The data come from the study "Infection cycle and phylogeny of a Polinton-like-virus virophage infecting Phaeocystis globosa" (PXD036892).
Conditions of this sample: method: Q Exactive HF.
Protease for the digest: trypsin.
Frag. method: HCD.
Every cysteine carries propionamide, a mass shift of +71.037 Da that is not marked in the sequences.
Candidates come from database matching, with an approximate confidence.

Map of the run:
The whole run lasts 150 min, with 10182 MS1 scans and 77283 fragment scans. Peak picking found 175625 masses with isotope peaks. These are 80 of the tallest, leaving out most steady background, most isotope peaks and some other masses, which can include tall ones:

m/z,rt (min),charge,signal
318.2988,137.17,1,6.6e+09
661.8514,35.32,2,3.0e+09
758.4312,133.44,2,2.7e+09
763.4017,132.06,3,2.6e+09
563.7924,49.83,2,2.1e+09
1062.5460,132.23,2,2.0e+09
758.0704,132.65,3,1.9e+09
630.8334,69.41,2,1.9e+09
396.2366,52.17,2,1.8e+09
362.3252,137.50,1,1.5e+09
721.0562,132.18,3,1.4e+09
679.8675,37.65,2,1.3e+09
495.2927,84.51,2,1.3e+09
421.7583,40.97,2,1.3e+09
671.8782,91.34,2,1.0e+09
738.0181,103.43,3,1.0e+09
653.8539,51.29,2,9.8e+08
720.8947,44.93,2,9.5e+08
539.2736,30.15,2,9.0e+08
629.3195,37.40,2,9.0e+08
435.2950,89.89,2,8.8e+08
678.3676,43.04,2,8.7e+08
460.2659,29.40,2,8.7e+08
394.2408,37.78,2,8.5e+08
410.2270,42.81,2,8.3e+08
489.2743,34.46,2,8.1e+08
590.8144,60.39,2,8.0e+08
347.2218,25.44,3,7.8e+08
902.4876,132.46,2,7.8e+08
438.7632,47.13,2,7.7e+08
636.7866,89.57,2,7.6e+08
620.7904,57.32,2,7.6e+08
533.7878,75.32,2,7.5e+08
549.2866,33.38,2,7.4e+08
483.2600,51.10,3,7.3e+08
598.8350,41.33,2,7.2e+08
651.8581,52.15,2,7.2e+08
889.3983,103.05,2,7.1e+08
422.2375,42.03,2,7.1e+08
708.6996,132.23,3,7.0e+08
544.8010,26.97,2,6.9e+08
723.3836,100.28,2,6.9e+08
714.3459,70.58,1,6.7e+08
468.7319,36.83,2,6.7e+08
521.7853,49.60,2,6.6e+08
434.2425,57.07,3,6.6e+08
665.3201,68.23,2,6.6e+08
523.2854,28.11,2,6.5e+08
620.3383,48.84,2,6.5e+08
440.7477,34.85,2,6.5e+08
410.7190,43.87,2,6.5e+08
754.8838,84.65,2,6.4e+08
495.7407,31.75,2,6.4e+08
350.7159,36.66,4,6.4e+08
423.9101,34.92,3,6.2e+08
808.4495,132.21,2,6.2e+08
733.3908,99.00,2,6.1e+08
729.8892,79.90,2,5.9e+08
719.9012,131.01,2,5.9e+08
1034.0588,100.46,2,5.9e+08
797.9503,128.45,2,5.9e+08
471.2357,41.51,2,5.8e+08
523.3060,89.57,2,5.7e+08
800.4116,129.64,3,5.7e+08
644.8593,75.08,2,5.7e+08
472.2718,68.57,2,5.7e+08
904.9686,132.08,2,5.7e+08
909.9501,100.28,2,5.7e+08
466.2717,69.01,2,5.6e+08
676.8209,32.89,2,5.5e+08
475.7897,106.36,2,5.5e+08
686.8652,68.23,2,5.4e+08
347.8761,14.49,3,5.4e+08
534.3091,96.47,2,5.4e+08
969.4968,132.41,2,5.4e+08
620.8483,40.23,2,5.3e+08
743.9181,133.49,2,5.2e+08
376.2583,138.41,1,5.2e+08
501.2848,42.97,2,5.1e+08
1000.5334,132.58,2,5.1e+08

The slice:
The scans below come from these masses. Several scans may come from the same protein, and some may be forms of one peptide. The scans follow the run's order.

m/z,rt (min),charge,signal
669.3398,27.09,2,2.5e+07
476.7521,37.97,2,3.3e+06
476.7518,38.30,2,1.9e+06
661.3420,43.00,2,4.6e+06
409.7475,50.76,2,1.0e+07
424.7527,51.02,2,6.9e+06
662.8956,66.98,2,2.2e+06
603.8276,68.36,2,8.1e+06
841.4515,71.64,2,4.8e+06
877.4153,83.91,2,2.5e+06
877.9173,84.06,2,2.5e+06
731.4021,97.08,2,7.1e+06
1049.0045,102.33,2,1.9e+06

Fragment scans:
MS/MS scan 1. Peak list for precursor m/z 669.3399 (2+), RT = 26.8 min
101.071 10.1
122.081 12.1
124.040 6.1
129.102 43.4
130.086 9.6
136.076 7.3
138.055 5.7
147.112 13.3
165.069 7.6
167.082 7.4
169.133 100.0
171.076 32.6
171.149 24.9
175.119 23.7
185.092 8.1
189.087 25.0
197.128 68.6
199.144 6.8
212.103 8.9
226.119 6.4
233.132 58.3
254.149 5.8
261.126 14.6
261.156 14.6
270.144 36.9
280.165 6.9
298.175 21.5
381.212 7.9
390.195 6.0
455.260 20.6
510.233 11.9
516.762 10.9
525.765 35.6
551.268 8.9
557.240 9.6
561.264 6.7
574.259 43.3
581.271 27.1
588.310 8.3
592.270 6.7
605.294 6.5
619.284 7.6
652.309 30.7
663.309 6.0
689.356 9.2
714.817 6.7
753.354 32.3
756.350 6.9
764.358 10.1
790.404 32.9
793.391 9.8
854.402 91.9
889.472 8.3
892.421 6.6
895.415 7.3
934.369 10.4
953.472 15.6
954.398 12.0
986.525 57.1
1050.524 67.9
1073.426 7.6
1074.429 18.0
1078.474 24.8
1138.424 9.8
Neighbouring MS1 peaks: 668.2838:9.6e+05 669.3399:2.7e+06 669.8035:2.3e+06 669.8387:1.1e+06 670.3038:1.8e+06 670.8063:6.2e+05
Fragment assignments: 171.08 -> b2-18 | 175.12 -> y1 | 189.09 -> b2 | 270.14 -> b3-18 | 280.17 -> internal TVP-18 | 298.18 -> internal TVP | 510.23 -> y4 | 516.76 -> y10-18(2+) | 525.77 -> y10(2+) | 581.27 -> y5 | 588.31 -> y6-64 | 652.31 -> y6 | 689.36 -> y7-64 | 753.35 -> y7 | 790.40 -> y8-64 | 854.40 -> y8 | 889.47 -> y9-64 | 953.47 -> y9 | 986.53 -> y10-64 | 1050.52 -> y10
Candidates: {"STVPVTTAASM[Oxidation]TR": "99%"}

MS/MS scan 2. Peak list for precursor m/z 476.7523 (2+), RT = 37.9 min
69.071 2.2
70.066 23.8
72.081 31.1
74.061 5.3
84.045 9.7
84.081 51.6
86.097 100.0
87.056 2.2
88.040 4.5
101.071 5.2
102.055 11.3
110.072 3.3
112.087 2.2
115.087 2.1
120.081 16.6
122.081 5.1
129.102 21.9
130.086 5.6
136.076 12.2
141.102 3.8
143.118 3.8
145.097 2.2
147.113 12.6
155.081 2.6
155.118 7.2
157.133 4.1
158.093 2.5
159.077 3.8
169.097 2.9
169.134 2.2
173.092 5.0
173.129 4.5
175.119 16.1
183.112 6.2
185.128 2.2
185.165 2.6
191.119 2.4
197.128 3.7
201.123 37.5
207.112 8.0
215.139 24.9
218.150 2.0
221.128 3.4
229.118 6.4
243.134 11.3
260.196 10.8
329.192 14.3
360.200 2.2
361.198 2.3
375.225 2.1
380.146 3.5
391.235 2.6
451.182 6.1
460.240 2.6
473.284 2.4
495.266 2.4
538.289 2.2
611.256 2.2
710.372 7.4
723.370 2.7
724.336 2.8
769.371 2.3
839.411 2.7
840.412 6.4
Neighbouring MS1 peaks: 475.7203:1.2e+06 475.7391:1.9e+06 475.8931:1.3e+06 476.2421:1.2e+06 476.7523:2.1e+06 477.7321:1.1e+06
Fragment assignments: 74.06 -> Imm-T | 84.05 -> Imm-E-18 | 84.08 -> Imm-K-17 | 86.10 -> Imm-L/I | 88.04 -> Imm-D | 102.06 -> Imm-E | 129.10 -> y1-18 | 130.09 -> y1-17 | 136.08 -> Imm-Y | 147.11 -> y1 | 215.14 -> a2 | 243.13 -> b2 | 260.20 -> y2 | 375.23 -> y3 | 380.15 -> internal TYD | 451.18 -> internal ATYD | 538.29 -> y4 | 710.37 -> y6 | 839.41 -> y7
Candidates: {"LEATYDIK": "99%"}

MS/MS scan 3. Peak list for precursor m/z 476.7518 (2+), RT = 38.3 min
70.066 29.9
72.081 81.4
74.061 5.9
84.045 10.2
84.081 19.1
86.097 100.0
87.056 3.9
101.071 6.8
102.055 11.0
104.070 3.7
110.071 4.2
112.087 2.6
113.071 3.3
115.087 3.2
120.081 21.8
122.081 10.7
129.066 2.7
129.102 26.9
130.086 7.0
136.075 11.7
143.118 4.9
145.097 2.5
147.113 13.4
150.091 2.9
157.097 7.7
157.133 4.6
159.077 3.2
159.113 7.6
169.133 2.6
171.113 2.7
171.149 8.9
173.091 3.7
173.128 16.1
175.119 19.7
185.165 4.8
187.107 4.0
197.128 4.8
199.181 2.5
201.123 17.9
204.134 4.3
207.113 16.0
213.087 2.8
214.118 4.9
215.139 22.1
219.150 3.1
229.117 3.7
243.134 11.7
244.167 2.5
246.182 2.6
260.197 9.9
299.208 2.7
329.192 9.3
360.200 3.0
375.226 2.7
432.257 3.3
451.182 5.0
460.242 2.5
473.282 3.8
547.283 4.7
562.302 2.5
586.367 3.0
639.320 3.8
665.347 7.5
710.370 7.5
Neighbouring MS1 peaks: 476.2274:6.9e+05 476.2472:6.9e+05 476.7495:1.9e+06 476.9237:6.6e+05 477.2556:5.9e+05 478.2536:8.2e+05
Same precursor as scan 2 and at about the same time. Recurring here: scan 2's b2, y1, y2, y3 and y6.
Fragment assignments: 74.06 -> Imm-T | 84.05 -> Imm-E-18 | 84.08 -> Imm-K-17 | 86.10 -> Imm-L/I | 102.06 -> Imm-E | 129.10 -> y1-18 | 130.09 -> y1-17 | 136.08 -> Imm-Y | 147.11 -> y1 | 215.14 -> a2 | 243.13 -> b2 | 260.20 -> y2 | 375.23 -> y3 | 451.18 -> internal ATYD | 710.37 -> y6
Candidates: {"LEATYDIK": "90%"}

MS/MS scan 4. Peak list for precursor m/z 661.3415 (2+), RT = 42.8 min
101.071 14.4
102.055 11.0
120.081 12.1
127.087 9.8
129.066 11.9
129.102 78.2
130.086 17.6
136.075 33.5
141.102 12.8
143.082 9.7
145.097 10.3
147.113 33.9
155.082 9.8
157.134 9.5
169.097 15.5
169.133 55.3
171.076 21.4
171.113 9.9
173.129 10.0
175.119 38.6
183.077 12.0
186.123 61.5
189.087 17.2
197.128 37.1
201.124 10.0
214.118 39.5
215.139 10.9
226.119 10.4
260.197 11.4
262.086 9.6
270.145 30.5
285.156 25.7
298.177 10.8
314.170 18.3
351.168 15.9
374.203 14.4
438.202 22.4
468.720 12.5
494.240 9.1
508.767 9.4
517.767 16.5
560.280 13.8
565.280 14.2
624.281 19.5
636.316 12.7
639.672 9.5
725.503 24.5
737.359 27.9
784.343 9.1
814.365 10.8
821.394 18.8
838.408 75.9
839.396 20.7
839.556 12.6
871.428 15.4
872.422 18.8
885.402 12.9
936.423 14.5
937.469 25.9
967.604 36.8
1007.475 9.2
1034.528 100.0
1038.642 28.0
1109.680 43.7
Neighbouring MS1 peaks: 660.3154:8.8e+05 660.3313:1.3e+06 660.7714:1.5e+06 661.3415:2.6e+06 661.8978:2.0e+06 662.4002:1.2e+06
Against scan 1, this peptide measures about 16.00 Da lighter. Shared peaks include that scan's b2 and y1. Moved by the same mass: that scan's y4 to 494.24, y5 to 565.28, y6 to 636.32, y7 to 737.36, y8 to 838.41.
Fragment assignments: 171.08 -> b2-18 | 175.12 -> y1 | 189.09 -> b2 | 270.15 -> b3-18 | 298.18 -> internal TVP | 494.24 -> y4 | 508.77 -> y10-18(2+) | 517.77 -> y10(2+) | 565.28 -> y5 | 636.32 -> y6 | 737.36 -> y7 | 838.41 -> y8 | 937.47 -> y9 | 1034.53 -> y10
Candidates: {"STVPVTTAASMTR": "99%"}

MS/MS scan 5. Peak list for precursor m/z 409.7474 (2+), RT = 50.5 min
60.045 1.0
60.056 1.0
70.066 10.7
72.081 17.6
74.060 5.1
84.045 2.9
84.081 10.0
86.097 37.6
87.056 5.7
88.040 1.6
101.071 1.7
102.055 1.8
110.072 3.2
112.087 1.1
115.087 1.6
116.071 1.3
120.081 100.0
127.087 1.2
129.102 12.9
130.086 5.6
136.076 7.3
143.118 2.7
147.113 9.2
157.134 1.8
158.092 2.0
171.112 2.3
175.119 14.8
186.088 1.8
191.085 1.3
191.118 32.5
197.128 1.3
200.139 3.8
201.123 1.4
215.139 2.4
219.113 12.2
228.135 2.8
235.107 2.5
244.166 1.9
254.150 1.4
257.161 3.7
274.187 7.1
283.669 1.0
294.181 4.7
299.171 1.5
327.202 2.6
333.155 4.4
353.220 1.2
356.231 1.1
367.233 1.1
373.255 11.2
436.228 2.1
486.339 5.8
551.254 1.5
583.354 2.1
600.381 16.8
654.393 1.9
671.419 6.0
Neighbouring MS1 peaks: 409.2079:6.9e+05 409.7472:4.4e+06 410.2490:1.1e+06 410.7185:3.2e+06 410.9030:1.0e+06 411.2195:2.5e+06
Fragment assignments: 72.08 -> Imm-V | 86.10 -> Imm-L/I | 87.06 -> Imm-N | 112.09 -> Imm-R-17 | 120.08 -> Imm-F | 158.09 -> y1-17 | 175.12 -> y1 | 186.09 -> internal AN | 191.12 -> a2 | 200.14 -> internal NL-28 | 219.11 -> b2 | 228.14 -> internal NL | 257.16 -> y2-17 | 274.19 -> y2 | 299.17 -> internal ANL | 327.20 -> internal NLV | 333.16 -> b3 | 356.23 -> y3-17 | 373.26 -> y3 | 486.34 -> y4 | 583.35 -> y5-17 | 600.38 -> y5 | 654.39 -> y6-17 | 671.42 -> y6
Candidates: {"FANLVVR": "99%"}

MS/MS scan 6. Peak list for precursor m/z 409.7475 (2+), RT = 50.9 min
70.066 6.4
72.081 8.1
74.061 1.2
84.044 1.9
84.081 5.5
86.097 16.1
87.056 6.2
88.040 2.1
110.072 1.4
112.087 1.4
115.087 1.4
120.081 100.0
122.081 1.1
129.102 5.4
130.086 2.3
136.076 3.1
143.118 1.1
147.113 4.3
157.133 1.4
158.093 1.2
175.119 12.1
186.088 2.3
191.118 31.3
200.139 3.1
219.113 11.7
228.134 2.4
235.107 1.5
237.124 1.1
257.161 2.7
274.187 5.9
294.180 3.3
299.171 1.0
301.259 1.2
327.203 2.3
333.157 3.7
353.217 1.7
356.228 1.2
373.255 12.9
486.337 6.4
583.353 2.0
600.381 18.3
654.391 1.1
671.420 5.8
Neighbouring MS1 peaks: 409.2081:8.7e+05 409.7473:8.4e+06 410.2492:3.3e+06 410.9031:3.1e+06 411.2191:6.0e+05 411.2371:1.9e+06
Same precursor as scan 5 and at about the same time. The peaks in common include that scan's b2, b3, y1, y2, y3, y4, y5 and y6.
Fragment assignments: 72.08 -> Imm-V | 86.10 -> Imm-L/I | 87.06 -> Imm-N | 112.09 -> Imm-R-17 | 120.08 -> Imm-F | 158.09 -> y1-17 | 175.12 -> y1 | 186.09 -> internal AN | 191.12 -> a2 | 200.14 -> internal NL-28 | 219.11 -> b2 | 228.13 -> internal NL | 257.16 -> y2-17 | 274.19 -> y2 | 299.17 -> internal ANL | 327.20 -> internal NLV | 333.16 -> b3 | 356.23 -> y3-17 | 373.26 -> y3 | 486.34 -> y4 | 583.35 -> y5-17 | 600.38 -> y5 | 654.39 -> y6-17 | 671.42 -> y6
Candidates: {"FANLVVR": "99%"}

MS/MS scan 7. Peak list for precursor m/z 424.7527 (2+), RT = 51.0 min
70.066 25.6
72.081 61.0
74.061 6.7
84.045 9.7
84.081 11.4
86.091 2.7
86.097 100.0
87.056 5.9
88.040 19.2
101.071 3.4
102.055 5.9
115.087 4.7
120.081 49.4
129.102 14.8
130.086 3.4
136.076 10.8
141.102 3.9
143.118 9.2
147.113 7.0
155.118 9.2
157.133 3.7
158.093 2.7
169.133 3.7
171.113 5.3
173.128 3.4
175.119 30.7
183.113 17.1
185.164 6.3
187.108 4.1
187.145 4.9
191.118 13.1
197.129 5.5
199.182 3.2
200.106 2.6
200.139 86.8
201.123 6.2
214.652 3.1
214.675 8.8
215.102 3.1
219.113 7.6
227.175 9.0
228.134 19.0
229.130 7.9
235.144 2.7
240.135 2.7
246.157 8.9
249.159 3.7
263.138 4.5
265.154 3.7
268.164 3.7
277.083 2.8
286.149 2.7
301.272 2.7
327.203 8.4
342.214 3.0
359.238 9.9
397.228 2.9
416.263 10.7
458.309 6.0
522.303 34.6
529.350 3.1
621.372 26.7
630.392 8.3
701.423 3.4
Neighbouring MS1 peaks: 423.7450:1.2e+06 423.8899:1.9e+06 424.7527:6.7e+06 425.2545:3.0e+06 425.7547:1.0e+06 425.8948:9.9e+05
Fragment assignments: 72.08 -> Imm-V | 86.10 -> Imm-L/I | 87.06 -> a1 | 136.08 -> Imm-Y | 158.09 -> y1-17 | 175.12 -> y1 | 200.14 -> a2 | 228.13 -> b2 | 229.13 -> y2-17 | 235.14 -> internal VY-28 | 246.16 -> y2 | 263.14 -> internal VY | 327.20 -> b3 | 342.21 -> y3-17 | 359.24 -> y3 | 522.30 -> y4 | 621.37 -> y5
Candidates: {"NLVYLAR": "75%"}

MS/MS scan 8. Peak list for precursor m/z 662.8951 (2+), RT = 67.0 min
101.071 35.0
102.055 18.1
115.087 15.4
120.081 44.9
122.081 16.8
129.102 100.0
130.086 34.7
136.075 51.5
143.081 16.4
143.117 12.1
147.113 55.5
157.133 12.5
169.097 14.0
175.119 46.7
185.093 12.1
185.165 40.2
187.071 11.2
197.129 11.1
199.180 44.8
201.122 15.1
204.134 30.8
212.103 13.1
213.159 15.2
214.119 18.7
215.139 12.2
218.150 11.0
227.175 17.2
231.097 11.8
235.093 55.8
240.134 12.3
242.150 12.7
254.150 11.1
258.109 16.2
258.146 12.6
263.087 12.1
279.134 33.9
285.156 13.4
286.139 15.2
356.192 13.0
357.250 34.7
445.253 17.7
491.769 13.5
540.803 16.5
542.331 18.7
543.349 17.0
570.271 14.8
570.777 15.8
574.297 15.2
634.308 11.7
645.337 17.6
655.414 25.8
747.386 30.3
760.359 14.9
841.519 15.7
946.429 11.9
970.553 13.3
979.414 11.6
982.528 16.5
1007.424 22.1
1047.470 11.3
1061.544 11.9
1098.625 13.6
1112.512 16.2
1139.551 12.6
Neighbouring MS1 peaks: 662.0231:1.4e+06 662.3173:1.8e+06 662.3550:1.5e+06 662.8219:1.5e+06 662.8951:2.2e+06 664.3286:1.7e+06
Fragment assignments: 101.07 -> Imm-Q | 102.06 -> Imm-E | 129.10 -> y1-18 | 130.09 -> y1-17 | 147.11 -> y1 | 199.18 -> a2 | 227.18 -> b2 | 357.25 -> y3 | 540.80 -> y10-18(2+) | 542.33 -> y5 | 655.41 -> y6 | 841.52 -> y8 | 970.55 -> y9 | 1098.63 -> y10
Candidates: {"LIQESVIGQPIK": "99%"}

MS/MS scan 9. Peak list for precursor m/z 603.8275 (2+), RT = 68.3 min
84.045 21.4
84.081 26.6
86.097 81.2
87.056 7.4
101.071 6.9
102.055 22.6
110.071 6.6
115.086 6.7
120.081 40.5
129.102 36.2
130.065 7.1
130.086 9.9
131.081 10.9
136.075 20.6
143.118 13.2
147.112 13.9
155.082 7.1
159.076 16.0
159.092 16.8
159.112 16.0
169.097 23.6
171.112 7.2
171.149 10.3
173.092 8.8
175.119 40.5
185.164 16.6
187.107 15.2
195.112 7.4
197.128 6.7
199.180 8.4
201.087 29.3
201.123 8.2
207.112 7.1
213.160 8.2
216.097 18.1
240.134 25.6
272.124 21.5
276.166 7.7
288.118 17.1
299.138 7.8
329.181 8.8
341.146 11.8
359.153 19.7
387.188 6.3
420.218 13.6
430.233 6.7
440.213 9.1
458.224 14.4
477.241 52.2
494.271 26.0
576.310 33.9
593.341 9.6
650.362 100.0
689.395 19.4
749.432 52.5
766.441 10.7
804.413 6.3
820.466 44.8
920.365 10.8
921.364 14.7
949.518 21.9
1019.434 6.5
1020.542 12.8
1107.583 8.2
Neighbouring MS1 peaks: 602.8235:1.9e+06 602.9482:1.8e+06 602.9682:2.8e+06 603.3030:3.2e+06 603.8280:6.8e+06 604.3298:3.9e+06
Fragment assignments: 84.05 -> Imm-E-18 | 102.06 -> Imm-E | 120.08 -> Imm-F | 131.08 -> internal SA-28 | 143.12 -> internal AV-28 | 159.08 -> internal SA | 159.11 -> a2 | 169.10 -> b2-18 | 171.11 -> internal AV | 173.09 -> internal AE-28 | 175.12 -> y1 | 187.11 -> b2 | 201.09 -> internal AE | 240.13 -> b3-18 | 272.12 -> internal AEA | 276.17 -> y2 | 288.12 -> internal SAE | 359.15 -> internal SAEA | 387.19 -> b4 | 430.23 -> a5 | 440.21 -> b5-18 | 458.22 -> b5 | 477.24 -> y4-17 | 494.27 -> y4 | 576.31 -> y5-17 | 593.34 -> y5 | 650.36 -> y6 | 749.43 -> y7 | 820.47 -> y8 | 949.52 -> y9 | 1020.54 -> y10 | 1107.58 -> y11
Candidates: {"VSAEAVGVAFTR": "99%"}

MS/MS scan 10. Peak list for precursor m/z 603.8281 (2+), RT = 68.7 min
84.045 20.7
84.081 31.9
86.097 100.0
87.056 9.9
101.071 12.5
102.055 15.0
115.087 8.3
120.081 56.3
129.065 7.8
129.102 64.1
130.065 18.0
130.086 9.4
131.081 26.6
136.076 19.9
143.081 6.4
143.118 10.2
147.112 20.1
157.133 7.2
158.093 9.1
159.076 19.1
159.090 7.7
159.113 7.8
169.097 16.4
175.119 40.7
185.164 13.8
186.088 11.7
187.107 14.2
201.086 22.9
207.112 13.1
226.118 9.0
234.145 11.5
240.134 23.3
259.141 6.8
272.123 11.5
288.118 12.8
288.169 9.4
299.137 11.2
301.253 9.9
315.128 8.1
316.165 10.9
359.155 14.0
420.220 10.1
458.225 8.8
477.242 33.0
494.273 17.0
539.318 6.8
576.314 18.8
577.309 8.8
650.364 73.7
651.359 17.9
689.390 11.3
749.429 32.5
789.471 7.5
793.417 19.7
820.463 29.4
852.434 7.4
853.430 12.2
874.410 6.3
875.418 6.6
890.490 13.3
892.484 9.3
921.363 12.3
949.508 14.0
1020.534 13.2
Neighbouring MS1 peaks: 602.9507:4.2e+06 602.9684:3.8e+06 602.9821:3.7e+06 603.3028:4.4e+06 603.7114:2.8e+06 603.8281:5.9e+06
The same precursor as scan 9 and at about the same time. Shared peaks include that scan's b5, y1, y4, y6, y7, y8, y9 and y10.
Fragment assignments: 84.05 -> Imm-E-18 | 102.06 -> Imm-E | 120.08 -> Imm-F | 158.09 -> y1-17 | 159.11 -> a2 | 169.10 -> b2-18 | 175.12 -> y1 | 187.11 -> b2 | 240.13 -> b3-18 | 259.14 -> y2-17 | 272.12 -> internal AEA | 288.12 -> internal SAE | 359.16 -> internal SAEA | 458.23 -> b5 | 477.24 -> y4-17 | 494.27 -> y4 | 576.31 -> y5-17 | 650.36 -> y6 | 749.43 -> y7 | 820.46 -> y8 | 949.51 -> y9 | 1020.53 -> y10
Candidates: {"VSAEAVGVAFTR": "99%"}

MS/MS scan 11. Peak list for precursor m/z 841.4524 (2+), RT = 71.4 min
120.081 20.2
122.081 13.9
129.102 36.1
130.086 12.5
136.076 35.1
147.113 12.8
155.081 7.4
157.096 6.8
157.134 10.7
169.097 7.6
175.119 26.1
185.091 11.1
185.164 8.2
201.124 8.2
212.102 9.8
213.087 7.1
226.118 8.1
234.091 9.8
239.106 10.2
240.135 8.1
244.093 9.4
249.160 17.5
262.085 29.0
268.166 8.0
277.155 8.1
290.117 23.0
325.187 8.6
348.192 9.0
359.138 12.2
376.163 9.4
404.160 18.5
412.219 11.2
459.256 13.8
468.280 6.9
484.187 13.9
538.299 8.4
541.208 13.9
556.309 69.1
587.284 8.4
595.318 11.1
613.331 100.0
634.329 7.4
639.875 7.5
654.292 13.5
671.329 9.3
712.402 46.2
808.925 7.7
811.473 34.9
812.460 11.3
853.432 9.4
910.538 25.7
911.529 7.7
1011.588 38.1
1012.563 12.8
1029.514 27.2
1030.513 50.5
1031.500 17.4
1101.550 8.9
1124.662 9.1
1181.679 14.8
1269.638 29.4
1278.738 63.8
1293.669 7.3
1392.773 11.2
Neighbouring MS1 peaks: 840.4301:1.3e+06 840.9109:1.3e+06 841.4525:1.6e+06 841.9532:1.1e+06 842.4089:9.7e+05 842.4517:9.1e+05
Fragment assignments: 129.10 -> y1-18 | 130.09 -> y1-17 | 147.11 -> y1 | 155.08 -> internal PG | 157.10 -> internal VG | 201.12 -> internal TV | 212.10 -> internal NP | 226.12 -> b3-64 | 234.09 -> internal M[Oxidation]N-28 | 262.09 -> internal M[Oxidation]N | 268.17 -> internal PGL | 290.12 -> b3 | 359.14 -> internal M[Oxidation]NP | 376.16 -> a4 | 404.16 -> b4 | 459.26 -> y5 | 468.28 -> internal PGLTV | 484.19 -> b5-17 | 538.30 -> y6-18 | 541.21 -> b6-17 | 556.31 -> y6 | 595.32 -> y7-18 | 613.33 -> y7 | 639.88 -> y14(2+) | 654.29 -> b7-17 | 712.40 -> y8 | 811.47 -> y9 | 853.43 -> b9-18 | 910.54 -> y10 | 1011.59 -> y11 | 1124.66 -> y12 | 1181.68 -> y13 | 1278.74 -> y14 | 1392.77 -> y15
Candidates: {"AAM[Oxidation]NPGLTVVVGPPGTGK": "99%"}

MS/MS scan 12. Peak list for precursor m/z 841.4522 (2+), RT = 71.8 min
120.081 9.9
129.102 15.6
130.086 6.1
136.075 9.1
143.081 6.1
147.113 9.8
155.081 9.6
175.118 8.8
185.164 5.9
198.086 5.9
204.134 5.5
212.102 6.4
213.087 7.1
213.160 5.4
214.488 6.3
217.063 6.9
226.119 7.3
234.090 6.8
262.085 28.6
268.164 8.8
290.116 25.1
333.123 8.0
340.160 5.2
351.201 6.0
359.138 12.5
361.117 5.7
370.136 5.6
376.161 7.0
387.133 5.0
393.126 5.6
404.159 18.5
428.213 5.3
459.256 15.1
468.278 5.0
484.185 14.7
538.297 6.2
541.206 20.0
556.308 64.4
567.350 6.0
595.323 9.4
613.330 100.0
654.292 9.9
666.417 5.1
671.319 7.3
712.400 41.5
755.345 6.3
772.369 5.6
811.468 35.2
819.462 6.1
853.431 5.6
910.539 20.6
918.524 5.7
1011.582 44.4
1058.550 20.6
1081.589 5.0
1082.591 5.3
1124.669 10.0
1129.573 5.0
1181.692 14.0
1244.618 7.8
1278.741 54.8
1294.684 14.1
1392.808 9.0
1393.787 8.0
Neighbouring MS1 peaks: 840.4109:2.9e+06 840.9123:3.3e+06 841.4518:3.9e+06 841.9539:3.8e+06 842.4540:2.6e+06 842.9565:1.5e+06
Same precursor as scan 11 and at about the same time. The peaks in common include that scan's y7, y8, y9, y10, y11, y12, y13 and y14.
Fragment assignments: 129.10 -> y1-18 | 130.09 -> y1-17 | 143.08 -> b2 | 147.11 -> y1 | 155.08 -> internal PG | 204.13 -> y2 | 212.10 -> internal NP | 226.12 -> b3-64 | 234.09 -> internal M[Oxidation]N-28 | 262.09 -> internal M[Oxidation]N | 268.16 -> internal PGL | 290.12 -> b3 | 333.12 -> internal AM[Oxidation]N | 340.16 -> b4-64 | 351.20 -> internal VGPP | 359.14 -> internal M[Oxidation]NP | 387.13 -> b4-17 | 404.16 -> b4 | 459.26 -> y5 | 468.28 -> internal PGLTV | 484.19 -> b5-17 | 538.30 -> y6-18 | 541.21 -> b6-17 | 556.31 -> y6 | 567.35 -> internal PGLTVV | 595.32 -> y7-18 | 613.33 -> y7 | 654.29 -> b7-17 | 671.32 -> b7 | 712.40 -> y8 | 755.35 -> b8-17 | 772.37 -> b8 | 811.47 -> y9 | 853.43 -> b9-18 | 910.54 -> y10 | 1011.58 -> y11 | 1124.67 -> y12 | 1181.69 -> y13 | 1278.74 -> y14
Candidates: {"AAM[Oxidation]NPGLTVVVGPPGTGK": "99%"}

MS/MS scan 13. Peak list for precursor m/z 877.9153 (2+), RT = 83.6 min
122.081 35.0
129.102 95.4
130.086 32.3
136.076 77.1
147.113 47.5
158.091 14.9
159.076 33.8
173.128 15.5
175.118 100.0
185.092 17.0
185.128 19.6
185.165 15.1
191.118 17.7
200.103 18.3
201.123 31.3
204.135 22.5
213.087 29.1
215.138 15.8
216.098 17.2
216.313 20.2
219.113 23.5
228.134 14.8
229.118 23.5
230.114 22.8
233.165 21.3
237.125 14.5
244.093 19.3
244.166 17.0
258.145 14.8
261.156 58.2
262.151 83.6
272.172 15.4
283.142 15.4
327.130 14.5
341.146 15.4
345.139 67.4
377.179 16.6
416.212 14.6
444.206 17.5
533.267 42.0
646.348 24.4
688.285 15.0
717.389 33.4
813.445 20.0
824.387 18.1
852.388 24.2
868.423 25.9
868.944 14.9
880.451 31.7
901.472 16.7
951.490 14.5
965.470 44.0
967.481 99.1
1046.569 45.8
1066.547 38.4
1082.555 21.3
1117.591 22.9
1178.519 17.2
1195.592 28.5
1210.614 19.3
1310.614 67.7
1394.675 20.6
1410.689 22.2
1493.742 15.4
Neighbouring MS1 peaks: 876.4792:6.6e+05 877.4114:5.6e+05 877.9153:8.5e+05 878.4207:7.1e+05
Fragment assignments: 136.08 -> Imm-Y | 158.09 -> y1-17 | 159.08 -> b2 | 175.12 -> y1 | 185.13 -> internal AI | 201.12 -> internal EV-28 | 229.12 -> internal EV | 230.11 -> b3 | 244.09 -> internal GAD | 262.15 -> y2 | 327.13 -> b4-18 | 345.14 -> b4 | 377.18 -> y3 | 416.21 -> a5 | 444.21 -> b5 | 533.27 -> y5 | 646.35 -> y6 | 688.29 -> b7 | 717.39 -> y7 | 880.45 -> y8 | 967.48 -> y9 | 1066.55 -> y10 | 1195.59 -> y11 | 1310.61 -> y12
Candidates: {"TGADVDEVSYAIGVDSR isolated at M+1": "99%"}

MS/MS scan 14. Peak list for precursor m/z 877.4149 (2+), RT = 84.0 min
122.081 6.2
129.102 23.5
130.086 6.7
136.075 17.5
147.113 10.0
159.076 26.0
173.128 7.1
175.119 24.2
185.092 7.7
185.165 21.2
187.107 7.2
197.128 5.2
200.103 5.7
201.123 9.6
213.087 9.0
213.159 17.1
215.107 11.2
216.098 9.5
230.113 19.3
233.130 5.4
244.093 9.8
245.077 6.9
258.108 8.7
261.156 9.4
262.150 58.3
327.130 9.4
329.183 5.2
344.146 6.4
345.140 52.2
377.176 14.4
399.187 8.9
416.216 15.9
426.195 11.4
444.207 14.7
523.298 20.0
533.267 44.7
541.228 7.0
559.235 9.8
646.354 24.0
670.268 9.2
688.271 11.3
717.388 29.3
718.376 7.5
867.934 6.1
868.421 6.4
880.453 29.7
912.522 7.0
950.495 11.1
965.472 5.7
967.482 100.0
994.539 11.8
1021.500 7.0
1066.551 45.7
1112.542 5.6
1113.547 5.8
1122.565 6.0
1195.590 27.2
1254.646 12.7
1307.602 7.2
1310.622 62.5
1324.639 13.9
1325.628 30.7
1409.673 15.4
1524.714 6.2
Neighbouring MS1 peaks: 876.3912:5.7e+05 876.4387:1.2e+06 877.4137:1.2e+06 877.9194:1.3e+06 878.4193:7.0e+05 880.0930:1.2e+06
Fragment assignments: 136.08 -> Imm-Y | 159.08 -> b2 | 175.12 -> y1 | 187.11 -> internal VS | 230.11 -> b3 | 244.09 -> internal GAD | 245.08 -> internal DE | 262.15 -> y2 | 327.13 -> b4-18 | 344.15 -> internal VDE | 345.14 -> b4 | 377.18 -> y3 | 416.22 -> a5 | 426.20 -> b5-18 | 444.21 -> b5 | 533.27 -> y5 | 541.23 -> b6-18 | 559.24 -> b6 | 646.35 -> y6 | 670.27 -> b7-18 | 688.27 -> b7 | 717.39 -> y7 | 880.45 -> y8 | 967.48 -> y9 | 1066.55 -> y10 | 1195.59 -> y11 | 1310.62 -> y12 | 1524.71 -> y14
Candidates: {"TGADVDEVSYAIGVDSR": "99%"}

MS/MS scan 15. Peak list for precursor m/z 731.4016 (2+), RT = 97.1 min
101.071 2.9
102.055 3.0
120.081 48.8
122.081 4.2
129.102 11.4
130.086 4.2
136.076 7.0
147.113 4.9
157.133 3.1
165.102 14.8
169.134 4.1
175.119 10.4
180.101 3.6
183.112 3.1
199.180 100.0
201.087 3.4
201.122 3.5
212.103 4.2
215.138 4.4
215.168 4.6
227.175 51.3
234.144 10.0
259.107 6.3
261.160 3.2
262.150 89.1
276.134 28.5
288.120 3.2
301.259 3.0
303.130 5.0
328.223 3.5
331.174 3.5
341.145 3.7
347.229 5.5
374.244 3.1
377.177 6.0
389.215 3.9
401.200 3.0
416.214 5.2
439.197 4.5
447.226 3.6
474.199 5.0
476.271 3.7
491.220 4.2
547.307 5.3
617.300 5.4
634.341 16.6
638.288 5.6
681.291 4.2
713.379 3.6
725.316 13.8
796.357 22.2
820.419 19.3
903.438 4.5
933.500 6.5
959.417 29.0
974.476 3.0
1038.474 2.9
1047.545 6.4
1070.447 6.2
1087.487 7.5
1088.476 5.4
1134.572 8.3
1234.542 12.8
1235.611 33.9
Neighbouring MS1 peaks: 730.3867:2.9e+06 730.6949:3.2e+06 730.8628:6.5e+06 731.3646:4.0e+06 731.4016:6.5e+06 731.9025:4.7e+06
Fragment assignments: 102.06 -> Imm-E | 129.10 -> y1-18 | 130.09 -> y1-17 | 147.11 -> y1 | 199.18 -> a2 | 227.18 -> b2 | 234.14 -> y2 | 288.12 -> internal SAE | 303.13 -> internal TSN | 328.22 -> b3 | 347.23 -> y3 | 401.20 -> internal SAEI | 416.21 -> internal ITSN | 474.20 -> internal WSAE | 476.27 -> y4 | 547.31 -> y5 | 634.34 -> y6 | 820.42 -> y7 | 933.50 -> y8 | 1047.55 -> y9 | 1134.57 -> y10
Candidates: {"IITSNLWSAEISK": "99%"}

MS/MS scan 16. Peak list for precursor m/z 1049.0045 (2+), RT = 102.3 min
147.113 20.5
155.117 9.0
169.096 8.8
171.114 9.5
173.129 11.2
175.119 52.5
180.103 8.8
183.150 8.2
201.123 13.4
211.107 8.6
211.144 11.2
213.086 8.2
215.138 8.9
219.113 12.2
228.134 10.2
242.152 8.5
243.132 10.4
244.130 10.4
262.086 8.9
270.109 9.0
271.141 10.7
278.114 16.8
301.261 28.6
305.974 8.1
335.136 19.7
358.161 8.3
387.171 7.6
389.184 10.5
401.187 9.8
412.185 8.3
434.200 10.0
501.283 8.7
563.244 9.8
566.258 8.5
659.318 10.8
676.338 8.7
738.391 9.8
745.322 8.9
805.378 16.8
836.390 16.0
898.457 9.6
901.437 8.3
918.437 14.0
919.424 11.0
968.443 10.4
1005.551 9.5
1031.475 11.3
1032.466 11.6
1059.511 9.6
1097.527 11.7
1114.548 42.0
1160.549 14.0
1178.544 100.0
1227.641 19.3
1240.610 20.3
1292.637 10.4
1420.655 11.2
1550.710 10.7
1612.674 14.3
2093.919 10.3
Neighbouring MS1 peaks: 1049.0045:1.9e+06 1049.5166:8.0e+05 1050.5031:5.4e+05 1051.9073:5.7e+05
Fragment assignments: 147.11 -> y1 | 244.13 -> y2-17 | 271.14 -> internal NGV | 278.11 -> b2 | 335.14 -> b3 | 434.20 -> b4 | 563.24 -> b5 | 676.34 -> b6 | 805.38 -> b7 | 901.44 -> b8-17 | 918.44 -> b16(2+) | 1114.55 -> y10-64 | 1160.55 -> y10-18 | 1178.54 -> y10 | 1227.64 -> y11-64 | 1420.66 -> y12
Candidates: {"YNGVEIELPPFEM[Oxidation]GKDNK isolated at M+1": "70%", "YNGVEIELPP[Oxidation]FEMGKDNK isolated at M+1": "15%", "YNGVEIELP[Oxidation]PFEMGKDNK isolated at M+1": "15%"}

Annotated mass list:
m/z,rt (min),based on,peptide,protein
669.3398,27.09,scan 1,STVPVTTAASM[Oxidation]TR,UDP-glucose 6-dehydrogenase (A0A7S0DZY5)
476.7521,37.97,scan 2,LEATYDIK,RNA helicase (A0A7S0E248)
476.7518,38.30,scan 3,LEATYDIK,RNA helicase (A0A7S0E248)
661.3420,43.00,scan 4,STVPVTTAASMTR,UDP-glucose 6-dehydrogenase (A0A7S0DZY5)
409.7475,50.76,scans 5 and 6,FANLVVR,UDP-glucose 6-dehydrogenase (A0A7S0DZY5)
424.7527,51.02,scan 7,NLVYLAR (uncertain),"UDP-glucose 6-dehydrogenase (A0A7S0DZY5), if the peptide is right"
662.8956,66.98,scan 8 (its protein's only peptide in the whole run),LIQESVIGQPIK,ccsB (rests on one peptide)
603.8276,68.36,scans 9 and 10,VSAEAVGVAFTR,UDP-glucose 6-dehydrogenase (A0A7S0DZY5)
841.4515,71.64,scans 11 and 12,AAM[Oxidation]NPGLTVVVGPPGTGK,RNA helicase (A0A7S0E248)
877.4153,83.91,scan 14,TGADVDEVSYAIGVDSR,UDP-glucose 6-dehydrogenase (A0A7S0DZY5)
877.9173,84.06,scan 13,TGADVDEVSYAIGVDSR isolated at M+1,UDP-glucose 6-dehydrogenase (A0A7S0DZY5)
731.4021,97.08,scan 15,IITSNLWSAEISK,UDP-glucose 6-dehydrogenase (A0A7S0DZY5)
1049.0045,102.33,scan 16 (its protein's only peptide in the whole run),YNGVEIELPPFEM[Oxidation]GKDNK isolated at M+1 (site uncertain),Elongation factor 1-gamma (A0A7S0E794) (rests on one peptide)

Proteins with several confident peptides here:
- Scans 1, 4, 5, 6, 9, 10, 13, 14 and 15: 5 peptides of UDP-glucose 6-dehydrogenase (PANT1444_LOCUS1727, A0A7S0DZY5, Phaeocystis antarctica). These scans cover residues 141-153, 217-229, 253-269, 323-329 and 380-391 of its 540 residues. Scan 7 may belong here too.
- Scans 2, 3, 11 and 12: 2 peptides of RNA helicase (PANT1444_LOCUS2884, A0A7S0E248, Phaeocystis antarctica). These scans cover residues 60-67 and 406-423 of its 566 residues.